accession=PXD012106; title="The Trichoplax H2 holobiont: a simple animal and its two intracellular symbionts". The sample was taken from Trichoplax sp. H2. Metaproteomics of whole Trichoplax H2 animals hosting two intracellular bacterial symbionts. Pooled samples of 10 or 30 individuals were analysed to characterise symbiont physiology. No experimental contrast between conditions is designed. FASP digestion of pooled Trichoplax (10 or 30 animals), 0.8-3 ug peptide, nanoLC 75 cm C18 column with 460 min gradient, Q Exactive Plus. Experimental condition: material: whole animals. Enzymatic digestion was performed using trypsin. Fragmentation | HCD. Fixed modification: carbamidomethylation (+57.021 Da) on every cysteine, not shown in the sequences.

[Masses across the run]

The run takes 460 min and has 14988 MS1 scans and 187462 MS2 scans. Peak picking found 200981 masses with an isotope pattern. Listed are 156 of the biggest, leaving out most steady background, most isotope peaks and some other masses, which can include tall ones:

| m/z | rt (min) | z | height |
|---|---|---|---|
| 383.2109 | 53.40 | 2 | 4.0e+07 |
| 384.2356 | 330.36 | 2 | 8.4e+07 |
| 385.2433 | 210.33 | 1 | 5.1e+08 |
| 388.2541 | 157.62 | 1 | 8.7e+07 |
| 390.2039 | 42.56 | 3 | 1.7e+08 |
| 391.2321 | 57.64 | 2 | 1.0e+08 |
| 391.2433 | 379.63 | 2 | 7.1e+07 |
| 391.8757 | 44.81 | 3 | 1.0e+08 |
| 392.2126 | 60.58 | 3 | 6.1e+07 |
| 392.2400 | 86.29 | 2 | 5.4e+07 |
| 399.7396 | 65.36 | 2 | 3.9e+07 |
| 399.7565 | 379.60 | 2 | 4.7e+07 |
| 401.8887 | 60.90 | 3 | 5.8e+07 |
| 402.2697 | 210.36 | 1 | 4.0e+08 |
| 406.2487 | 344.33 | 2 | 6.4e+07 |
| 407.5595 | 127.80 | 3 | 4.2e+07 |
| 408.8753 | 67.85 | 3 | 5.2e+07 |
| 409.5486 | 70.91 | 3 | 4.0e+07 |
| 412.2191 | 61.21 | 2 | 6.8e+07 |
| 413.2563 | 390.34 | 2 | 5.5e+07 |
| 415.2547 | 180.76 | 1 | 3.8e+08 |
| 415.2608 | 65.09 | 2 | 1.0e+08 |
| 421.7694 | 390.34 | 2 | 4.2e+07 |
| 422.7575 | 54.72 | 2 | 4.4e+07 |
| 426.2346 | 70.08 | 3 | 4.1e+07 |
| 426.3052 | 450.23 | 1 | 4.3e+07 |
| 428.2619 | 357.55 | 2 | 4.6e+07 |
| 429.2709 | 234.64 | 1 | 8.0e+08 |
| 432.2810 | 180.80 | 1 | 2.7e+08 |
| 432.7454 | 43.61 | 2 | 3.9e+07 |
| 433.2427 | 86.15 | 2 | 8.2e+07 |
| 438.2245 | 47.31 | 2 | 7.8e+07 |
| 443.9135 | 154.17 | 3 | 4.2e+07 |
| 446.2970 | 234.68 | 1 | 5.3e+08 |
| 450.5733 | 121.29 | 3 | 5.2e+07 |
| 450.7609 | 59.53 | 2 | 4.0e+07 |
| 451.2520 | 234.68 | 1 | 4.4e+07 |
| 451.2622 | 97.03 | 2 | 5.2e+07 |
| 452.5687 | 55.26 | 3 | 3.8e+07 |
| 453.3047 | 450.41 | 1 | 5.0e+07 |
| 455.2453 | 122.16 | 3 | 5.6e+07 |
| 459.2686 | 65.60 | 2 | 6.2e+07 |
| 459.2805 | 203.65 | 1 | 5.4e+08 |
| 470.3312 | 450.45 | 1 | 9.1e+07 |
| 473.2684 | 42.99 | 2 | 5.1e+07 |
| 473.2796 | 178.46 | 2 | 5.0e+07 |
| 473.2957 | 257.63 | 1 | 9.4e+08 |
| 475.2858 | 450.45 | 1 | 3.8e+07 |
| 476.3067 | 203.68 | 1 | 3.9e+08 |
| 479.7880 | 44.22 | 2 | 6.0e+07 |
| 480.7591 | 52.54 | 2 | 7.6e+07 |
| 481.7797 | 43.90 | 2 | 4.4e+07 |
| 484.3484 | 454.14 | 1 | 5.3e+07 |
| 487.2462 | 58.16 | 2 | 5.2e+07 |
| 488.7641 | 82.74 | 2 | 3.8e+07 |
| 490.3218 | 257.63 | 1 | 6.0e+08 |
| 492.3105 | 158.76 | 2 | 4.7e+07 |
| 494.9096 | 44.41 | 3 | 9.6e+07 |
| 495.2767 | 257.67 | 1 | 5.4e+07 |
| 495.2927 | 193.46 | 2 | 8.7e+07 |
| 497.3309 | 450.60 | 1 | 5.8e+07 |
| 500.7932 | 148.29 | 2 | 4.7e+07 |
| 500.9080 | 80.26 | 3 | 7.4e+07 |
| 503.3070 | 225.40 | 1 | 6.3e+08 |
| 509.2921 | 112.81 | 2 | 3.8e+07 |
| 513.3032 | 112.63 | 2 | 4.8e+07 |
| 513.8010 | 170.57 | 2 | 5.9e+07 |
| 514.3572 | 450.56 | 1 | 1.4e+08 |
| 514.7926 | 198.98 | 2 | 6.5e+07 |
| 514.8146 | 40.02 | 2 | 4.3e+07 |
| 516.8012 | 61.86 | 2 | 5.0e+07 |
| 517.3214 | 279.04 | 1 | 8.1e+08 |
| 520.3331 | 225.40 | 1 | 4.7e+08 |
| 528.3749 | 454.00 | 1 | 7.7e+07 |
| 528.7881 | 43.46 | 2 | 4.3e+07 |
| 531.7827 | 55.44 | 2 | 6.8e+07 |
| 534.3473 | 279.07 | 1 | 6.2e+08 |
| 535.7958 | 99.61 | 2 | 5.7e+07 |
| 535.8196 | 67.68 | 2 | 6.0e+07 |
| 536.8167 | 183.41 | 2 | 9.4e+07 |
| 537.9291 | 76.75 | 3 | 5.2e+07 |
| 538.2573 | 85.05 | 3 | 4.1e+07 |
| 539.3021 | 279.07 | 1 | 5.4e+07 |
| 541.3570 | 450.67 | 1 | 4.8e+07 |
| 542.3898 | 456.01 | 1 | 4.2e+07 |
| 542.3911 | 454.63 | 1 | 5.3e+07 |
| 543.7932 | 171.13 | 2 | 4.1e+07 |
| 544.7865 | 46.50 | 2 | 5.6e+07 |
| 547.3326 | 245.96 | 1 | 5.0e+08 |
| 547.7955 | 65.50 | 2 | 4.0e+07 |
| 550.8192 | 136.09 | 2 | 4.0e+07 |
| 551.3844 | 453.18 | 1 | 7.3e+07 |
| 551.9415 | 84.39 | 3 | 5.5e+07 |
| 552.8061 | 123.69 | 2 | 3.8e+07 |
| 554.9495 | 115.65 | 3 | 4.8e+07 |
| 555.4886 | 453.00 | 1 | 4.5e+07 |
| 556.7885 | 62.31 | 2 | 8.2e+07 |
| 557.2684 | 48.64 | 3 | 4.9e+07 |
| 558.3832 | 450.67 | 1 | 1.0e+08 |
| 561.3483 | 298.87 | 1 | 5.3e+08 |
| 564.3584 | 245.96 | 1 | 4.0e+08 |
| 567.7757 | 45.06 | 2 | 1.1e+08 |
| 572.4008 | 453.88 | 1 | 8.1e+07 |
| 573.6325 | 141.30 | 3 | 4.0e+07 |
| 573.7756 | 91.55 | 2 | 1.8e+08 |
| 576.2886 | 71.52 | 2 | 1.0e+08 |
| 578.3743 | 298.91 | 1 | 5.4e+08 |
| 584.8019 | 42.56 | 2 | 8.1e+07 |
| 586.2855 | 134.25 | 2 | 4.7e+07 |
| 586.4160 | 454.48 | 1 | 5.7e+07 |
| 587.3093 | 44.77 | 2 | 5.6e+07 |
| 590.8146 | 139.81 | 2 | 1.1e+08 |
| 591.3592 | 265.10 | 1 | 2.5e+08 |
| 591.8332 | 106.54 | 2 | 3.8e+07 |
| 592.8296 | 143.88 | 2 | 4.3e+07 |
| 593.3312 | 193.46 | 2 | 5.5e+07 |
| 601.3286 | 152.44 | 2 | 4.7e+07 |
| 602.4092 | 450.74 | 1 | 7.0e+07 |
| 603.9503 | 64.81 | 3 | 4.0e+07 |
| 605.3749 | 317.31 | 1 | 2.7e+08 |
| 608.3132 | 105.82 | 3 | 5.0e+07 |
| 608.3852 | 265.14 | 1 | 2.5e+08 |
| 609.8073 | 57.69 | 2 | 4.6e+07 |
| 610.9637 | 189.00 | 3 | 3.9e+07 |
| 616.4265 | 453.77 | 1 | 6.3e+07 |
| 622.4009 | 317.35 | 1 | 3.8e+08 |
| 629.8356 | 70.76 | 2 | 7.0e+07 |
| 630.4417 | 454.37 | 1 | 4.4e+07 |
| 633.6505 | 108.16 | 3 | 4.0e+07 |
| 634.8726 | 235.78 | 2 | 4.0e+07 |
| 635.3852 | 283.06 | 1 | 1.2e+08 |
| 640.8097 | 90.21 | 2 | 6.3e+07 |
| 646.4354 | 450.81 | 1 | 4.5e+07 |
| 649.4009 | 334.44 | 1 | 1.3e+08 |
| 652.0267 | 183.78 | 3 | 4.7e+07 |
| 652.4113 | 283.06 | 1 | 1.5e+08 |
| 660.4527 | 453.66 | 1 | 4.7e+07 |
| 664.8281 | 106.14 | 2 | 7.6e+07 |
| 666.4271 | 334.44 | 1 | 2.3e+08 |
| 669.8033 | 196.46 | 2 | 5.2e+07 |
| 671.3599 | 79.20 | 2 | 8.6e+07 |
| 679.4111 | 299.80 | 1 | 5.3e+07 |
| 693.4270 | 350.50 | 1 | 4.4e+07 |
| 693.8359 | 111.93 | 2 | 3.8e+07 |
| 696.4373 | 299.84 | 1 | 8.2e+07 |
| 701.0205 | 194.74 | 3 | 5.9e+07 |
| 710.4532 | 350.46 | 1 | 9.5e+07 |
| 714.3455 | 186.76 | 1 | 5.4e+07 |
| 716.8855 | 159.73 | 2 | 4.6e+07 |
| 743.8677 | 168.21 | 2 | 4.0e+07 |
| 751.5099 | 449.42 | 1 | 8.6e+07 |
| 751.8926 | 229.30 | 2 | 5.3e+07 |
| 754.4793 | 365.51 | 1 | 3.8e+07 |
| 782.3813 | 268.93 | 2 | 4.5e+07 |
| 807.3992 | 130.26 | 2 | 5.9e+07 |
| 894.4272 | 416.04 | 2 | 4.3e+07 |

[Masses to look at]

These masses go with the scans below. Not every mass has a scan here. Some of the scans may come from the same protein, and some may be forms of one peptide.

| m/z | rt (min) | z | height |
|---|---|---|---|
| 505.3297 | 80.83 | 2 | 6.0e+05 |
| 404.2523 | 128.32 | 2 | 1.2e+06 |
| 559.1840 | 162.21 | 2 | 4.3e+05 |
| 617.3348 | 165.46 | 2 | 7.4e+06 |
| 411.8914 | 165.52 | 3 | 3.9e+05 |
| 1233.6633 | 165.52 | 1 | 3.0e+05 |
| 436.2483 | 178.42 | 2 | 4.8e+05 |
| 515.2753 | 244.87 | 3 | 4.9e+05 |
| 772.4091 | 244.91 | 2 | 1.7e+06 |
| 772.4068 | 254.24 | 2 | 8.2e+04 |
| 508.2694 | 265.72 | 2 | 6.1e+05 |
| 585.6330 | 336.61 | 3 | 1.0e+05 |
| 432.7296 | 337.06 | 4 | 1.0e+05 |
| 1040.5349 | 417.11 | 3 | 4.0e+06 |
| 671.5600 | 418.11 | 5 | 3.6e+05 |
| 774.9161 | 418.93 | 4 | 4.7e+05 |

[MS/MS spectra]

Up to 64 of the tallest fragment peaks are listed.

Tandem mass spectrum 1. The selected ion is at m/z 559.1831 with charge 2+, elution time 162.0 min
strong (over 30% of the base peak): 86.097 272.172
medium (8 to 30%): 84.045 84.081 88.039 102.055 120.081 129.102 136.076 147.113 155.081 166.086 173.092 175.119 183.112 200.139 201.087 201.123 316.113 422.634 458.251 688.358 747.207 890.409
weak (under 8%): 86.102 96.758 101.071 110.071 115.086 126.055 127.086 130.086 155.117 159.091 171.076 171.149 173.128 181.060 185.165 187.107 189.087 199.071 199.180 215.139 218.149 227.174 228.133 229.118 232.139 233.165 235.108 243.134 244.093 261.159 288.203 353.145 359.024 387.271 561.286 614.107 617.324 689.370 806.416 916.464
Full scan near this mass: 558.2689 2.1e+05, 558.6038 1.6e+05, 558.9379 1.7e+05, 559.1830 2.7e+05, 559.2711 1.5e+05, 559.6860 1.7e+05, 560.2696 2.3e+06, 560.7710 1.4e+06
Suggested sequence: no confident match

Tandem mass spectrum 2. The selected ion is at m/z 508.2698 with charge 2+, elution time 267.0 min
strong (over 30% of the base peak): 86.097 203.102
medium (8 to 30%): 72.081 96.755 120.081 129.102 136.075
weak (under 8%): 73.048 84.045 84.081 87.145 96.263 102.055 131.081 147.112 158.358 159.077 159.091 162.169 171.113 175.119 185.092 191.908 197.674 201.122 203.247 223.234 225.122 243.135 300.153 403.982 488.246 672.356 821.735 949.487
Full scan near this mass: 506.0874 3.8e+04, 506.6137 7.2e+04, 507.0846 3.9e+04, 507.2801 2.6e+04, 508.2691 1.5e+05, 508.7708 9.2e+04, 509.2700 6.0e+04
Suggested sequence: none found

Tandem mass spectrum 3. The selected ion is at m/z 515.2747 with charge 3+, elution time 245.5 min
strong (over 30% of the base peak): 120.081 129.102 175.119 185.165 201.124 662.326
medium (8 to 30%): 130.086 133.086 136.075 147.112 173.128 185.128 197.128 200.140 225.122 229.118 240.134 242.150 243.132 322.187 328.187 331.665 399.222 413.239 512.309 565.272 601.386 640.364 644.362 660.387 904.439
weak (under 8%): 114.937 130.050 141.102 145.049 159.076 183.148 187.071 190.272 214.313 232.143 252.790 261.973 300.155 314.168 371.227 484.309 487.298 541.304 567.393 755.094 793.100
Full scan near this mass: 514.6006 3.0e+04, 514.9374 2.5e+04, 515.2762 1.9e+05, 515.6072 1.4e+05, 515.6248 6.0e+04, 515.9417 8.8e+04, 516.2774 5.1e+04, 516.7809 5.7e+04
Suggested sequence: LVDALQLEPNEFR (confidence 0.98)
Fragment assignments: y1 (175.12), y2 (322.19), y4 (565.27), y5 (662.33), y5++ (331.67), y7 (904.44), b3 (328.19), b4 (399.22), b5 (512.31), b6 (640.36), a2 (185.17), a4 (371.23), a5 (484.31), int DA-CO (159.08), int AL (185.13), int DA (187.07), int LE-H2O (225.12), int LQ (242.15), int LE (243.13), int DAL (300.16), F immonium (120.08)

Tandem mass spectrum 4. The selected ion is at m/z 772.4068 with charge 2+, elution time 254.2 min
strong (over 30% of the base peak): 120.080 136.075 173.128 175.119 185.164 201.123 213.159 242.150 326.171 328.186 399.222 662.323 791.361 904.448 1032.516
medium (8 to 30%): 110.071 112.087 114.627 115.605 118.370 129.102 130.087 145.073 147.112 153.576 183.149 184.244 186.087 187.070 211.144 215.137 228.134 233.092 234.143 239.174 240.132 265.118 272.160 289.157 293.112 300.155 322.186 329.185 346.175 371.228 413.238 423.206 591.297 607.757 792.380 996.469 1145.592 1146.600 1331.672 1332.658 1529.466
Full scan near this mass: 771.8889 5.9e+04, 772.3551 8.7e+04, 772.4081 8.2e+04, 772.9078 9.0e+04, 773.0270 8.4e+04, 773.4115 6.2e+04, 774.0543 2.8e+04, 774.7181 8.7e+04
Same neutral mass as scan 3, at another charge, but 9 min later. The peaks in common include that scan's b3, b4, y1, y2, y5 and y7.
Suggested sequence: LVDALQLEPNEFR (confidence 0.99)
Fragment assignments: y1 (175.12), y2 (322.19), y5 (662.32), y6 (791.36), y7 (904.45), y8 (1032.52), y9 (1145.59), b2 (213.16), b3 (328.19), b4 (399.22), a2 (185.16), a4 (371.23), int DA (187.07), int LQ (242.15), int DAL (300.16), R-NH3 immonium (112.09), F immonium (120.08), y9 13C (1146.60)

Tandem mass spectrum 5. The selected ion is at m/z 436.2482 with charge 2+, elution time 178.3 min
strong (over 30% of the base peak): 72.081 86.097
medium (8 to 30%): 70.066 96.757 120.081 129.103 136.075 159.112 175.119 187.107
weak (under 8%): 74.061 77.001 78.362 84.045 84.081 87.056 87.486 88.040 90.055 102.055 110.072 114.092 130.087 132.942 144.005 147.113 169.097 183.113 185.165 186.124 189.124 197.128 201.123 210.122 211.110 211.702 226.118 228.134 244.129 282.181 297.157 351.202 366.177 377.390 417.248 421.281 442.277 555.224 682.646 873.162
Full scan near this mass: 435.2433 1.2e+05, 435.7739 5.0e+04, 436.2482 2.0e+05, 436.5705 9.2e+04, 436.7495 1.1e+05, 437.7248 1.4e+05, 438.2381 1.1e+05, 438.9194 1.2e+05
Suggested sequence: none found

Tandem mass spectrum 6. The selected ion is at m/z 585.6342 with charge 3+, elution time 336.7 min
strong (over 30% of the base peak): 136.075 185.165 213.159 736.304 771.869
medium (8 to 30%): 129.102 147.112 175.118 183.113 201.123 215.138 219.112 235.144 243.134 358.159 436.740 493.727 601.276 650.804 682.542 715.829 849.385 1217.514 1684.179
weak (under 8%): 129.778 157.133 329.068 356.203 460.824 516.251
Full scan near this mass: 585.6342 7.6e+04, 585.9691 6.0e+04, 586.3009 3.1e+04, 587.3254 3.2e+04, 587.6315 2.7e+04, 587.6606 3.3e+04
Suggested sequence: no reliable match

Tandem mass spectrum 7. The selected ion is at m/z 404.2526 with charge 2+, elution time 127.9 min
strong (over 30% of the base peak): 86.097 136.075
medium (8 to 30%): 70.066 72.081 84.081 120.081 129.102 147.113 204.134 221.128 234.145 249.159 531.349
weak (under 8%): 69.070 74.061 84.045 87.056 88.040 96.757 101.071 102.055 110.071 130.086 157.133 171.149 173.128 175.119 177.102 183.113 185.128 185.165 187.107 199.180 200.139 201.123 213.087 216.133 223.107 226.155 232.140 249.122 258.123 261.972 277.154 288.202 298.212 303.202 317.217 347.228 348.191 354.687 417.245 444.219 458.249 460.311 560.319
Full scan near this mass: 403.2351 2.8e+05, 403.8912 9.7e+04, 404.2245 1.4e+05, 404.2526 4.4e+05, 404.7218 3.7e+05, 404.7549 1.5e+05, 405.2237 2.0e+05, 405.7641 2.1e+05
Suggested sequence: LYAILSK (confidence 0.99)
Fragment assignments: y1 (147.11), y2 (234.15), y3 (347.23), y4 (460.31), y5 (531.35), b2 (277.15), b3 (348.19), y1-H2O (129.10), y1-NH3 (130.09), y2-H2O (216.13), a2 (249.16), int AI-CO (157.13), int LS-CO (173.13), int LS-H2O (183.11), int AI (185.13), int LS (201.12), int AIL (298.21), K-NH3 immonium (84.08), L/I immonium (86.10), Y immonium (136.08)

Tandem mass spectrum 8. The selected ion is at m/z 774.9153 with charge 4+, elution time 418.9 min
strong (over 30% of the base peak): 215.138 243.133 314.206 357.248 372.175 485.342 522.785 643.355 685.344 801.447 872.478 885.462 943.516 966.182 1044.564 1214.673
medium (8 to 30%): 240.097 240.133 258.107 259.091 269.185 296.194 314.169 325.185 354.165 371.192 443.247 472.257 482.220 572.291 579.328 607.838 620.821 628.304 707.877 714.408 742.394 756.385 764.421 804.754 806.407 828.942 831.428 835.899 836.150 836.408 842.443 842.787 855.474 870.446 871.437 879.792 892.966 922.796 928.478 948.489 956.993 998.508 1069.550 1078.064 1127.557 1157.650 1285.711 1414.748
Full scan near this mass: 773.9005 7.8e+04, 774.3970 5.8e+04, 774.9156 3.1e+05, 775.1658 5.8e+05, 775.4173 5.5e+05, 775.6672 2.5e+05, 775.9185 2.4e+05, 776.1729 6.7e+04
Suggested sequence: SILEEIEKLEQQELEAGLTAASNDKPLK (confidence 0.99)
Fragment assignments: y3 (357.25), y4 (485.34), y6 (714.41), y7 (801.45), y8 (872.48), y9 (943.52), y9++ (472.26), y10 (1044.56), y10++ (522.79), y11 (1157.65), y11++ (579.33), y12 (1214.67), y12++ (607.84), y13 (1285.71), y13++ (643.36), y14 (1414.75), y14++ (707.88), y15++ (764.42), y16++ (828.94), y17++ (892.97), y18++ (956.99), y20++ (1078.06), y22+++ (804.75), y23+++ (842.44), y24+++ (885.46), y25+++ (928.48), y26+++ (966.18), b3 (314.21), b4 (443.25), b5 (572.29), y18-NH3++ (948.49), y20-NH3++ (1069.55), b3-H2O (296.19), int LT (215.14), int EQ-H2O (240.10), int LE (243.13), int EQ (258.11), int EE (259.09), int LEA (314.17), int LEE-H2O (354.17), int LEQ (371.19), int LEE (372.18)

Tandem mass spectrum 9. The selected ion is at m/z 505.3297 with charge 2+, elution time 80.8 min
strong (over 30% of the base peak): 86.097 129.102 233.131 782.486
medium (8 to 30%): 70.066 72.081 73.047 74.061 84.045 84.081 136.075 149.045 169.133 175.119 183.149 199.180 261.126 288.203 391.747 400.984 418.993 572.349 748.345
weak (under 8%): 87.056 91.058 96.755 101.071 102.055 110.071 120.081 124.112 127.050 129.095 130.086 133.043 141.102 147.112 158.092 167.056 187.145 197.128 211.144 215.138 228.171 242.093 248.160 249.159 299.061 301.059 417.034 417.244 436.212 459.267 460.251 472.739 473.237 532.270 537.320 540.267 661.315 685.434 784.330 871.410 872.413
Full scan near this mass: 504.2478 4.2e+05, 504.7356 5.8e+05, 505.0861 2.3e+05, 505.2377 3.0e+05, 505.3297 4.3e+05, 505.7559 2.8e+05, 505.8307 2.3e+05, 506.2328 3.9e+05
Suggested sequence: VKPLLNVAR (confidence 0.99)
Fragment assignments: y1 (175.12), y4 (459.27), y5 (572.35), y6 (685.43), y7 (782.49), y7++ (391.75), b2 (228.17), y1-NH3 (158.09), b2-NH3 (211.14), P immonium (70.07), V immonium (72.08), K-NH3 immonium (84.08), L/I immonium (86.10), N immonium (87.06)
Likely also present: M(ox)LSEDELR [z=2] - b2 (261.13), y2 (288.20), y3 (417.24), y4 (532.27), y5 (661.32), y6 (748.35)

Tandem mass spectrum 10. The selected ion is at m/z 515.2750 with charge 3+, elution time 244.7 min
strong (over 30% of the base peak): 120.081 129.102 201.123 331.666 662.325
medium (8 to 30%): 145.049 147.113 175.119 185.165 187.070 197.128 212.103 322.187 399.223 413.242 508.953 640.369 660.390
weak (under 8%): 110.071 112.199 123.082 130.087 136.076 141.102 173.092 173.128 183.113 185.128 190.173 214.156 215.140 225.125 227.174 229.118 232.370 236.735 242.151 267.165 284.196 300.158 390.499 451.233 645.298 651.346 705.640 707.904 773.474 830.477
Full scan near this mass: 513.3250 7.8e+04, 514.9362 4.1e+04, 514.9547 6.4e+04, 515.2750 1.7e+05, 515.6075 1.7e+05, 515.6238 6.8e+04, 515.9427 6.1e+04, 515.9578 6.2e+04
Same precursor as scan 3. Shared peaks include that scan's b4, b6, y1, y2, y5 and y5++.
Suggested sequence: LVDALQLEPNEFR (confidence 0.99)
Fragment assignments: y1 (175.12), y2 (322.19), y3 (451.23), y5 (662.33), y5++ (331.67), b4 (399.22), b6 (640.37), y5-NH3 (645.30), a2 (185.17), int AL (185.13), int DA (187.07), int PN (212.10), int LQ-CO (214.16), int LQ (242.15), F immonium (120.08)

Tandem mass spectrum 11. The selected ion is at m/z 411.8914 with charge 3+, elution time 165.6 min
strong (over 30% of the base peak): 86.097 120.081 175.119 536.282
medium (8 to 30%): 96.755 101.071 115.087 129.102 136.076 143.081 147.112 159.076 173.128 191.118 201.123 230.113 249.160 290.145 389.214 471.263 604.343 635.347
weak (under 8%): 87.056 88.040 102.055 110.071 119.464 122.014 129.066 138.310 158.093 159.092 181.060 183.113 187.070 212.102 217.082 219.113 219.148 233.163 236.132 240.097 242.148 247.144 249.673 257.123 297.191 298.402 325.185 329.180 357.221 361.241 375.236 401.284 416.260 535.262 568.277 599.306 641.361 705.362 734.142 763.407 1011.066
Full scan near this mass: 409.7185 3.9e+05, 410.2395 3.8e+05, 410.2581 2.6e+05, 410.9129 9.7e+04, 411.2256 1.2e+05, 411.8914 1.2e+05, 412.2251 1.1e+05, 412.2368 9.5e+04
Suggested sequence: AASLQQVFVDR (confidence 0.99)
Fragment assignments: y1 (175.12), y2 (290.15), y3 (389.21), y4 (536.28), y5 (635.35), y6 (763.41), b2 (143.08), b3 (230.11), y1-NH3 (158.09), b3-H2O (212.10), b4-H2O (325.19), a2 (115.09), int AS (159.08), int SL-CO (173.13), int SL-H2O (183.11), int SL (201.12), int VF-CO (219.15), int LQ (242.15), int VF (247.14), int QQ (257.12), int SLQ (329.18), L/I immonium (86.10), D immonium (88.04), Q immonium (101.07), F immonium (120.08)

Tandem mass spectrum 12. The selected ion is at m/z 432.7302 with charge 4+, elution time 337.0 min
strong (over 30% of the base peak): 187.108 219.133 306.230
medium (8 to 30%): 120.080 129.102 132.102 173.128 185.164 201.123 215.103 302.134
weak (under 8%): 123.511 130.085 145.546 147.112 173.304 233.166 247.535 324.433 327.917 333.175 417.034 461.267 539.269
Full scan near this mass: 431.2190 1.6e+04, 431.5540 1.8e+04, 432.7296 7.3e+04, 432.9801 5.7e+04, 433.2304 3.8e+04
Suggested sequence: unassigned

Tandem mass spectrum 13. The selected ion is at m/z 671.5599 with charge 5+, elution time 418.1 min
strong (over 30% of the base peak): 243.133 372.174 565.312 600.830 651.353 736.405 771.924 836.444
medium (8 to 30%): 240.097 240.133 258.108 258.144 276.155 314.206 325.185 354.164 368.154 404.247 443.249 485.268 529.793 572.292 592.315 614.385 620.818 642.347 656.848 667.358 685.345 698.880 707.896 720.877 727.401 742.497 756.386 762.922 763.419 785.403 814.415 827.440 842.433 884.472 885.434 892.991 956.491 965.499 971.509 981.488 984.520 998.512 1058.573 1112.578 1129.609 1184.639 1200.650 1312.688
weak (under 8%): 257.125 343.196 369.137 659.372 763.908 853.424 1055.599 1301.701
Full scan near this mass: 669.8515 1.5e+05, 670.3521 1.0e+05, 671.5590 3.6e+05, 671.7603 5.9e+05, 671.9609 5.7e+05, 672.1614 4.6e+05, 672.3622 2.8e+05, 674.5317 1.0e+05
Compared with scan 8, the neutral mass is about 257.13 Da heavier. Recurring here: that scan's b3, b4 and b5. Shifted by that mass, divided by the ion's charge: that scan's y3 to 614.39 (y5 here), y7 to 1058.57 (y9 here), y8 to 1129.61 (y10 here), y9 to 1200.65 (y11 here), y9++ to 600.83 (y11++ here).
Suggested sequence: SILEEIEKLEQQELEAGLTAASNDKPLKEK (confidence 0.99)
Fragment assignments: y2 (276.16), y3 (404.25), y5 (614.39), y9 (1058.57), y9++ (529.79), y10 (1129.61), y10++ (565.31), y11 (1200.65), y11++ (600.83), y12 (1301.70), y12++ (651.35), y13++ (707.90), y14++ (736.41), y15++ (771.92), y16++ (836.44), y17++ (892.99), b3 (314.21), b4 (443.25), b5 (572.29), b7 (814.42), b9 (1055.60), b10 (1184.64), b11 (1312.69), b11++ (656.85), b12++ (720.88), b13++ (785.40), y2-H2O (258.14), y10-NH3 (1112.58), y11-NH3++ (592.32), y12-H2O++ (642.35), y14-H2O++ (727.40), y15-H2O++ (762.92), y15-NH3++ (763.42), y16-H2O++ (827.44), y17-NH3++ (884.47), b6-H2O (667.36), int EQ-H2O (240.10), int LE (243.13), int QQ (257.13), int EQ (258.11), int AGLT (343.20), int LEE-H2O (354.16), int LEE (372.17)

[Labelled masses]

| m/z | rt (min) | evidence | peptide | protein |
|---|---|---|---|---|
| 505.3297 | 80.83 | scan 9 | VKPLLNVAR | Myosin motor domain-containing protein (B3RQ46) |
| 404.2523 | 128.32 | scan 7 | LYAILSK | Myosin motor domain-containing protein (B3RQ46) |
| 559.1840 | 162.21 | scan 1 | unknown | - |
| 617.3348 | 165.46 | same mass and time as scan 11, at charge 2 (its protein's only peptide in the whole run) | AASLQQVFVDR | Cationic amino acid transporter C-terminal domain-containing protein (B3RZI8) (rests on one peptide) |
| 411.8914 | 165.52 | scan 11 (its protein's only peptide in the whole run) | AASLQQVFVDR | Cationic amino acid transporter C-terminal domain-containing protein (B3RZI8) (rests on one peptide) |
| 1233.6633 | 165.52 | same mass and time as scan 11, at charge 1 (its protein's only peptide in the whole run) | AASLQQVFVDR | Cationic amino acid transporter C-terminal domain-containing protein (B3RZI8) (rests on one peptide) |
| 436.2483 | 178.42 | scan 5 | unknown | - |
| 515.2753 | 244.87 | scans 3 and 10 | LVDALQLEPNEFR | Myosin motor domain-containing protein (B3RQ46) |
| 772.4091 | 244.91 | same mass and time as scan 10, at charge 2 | LVDALQLEPNEFR | Myosin motor domain-containing protein (B3RQ46) |
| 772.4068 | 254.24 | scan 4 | LVDALQLEPNEFR | Myosin motor domain-containing protein (B3RQ46) |
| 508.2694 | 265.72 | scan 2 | unknown | - |
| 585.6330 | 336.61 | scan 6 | unknown | - |
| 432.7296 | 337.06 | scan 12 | unknown | - |
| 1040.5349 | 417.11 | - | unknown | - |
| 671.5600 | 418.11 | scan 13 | SILEEIEKLEQQELEAGLTAASNDKPLKEK | Wbp11/ELF5/Saf1 N-terminal domain-containing protein (B3RN67) |
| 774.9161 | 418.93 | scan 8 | SILEEIEKLEQQELEAGLTAASNDKPLK | Wbp11/ELF5/Saf1 N-terminal domain-containing protein (B3RN67) |

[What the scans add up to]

- Scans 3, 4, 7, 9 and 10: 3 peptides of Myosin motor domain-containing protein (TRIADDRAFT_20764, B3RQ46, Trichoplax adhaerens). These scans cover residues 720-732, 756-762 and 811-819 of its 850 residues.
- Scans 8 and 13: 2 peptides of Wbp11/ELF5/Saf1 N-terminal domain-containing protein (TRIADDRAFT_53057, B3RN67, Trichoplax adhaerens). These scans cover residues 52-81 of its 427 residues.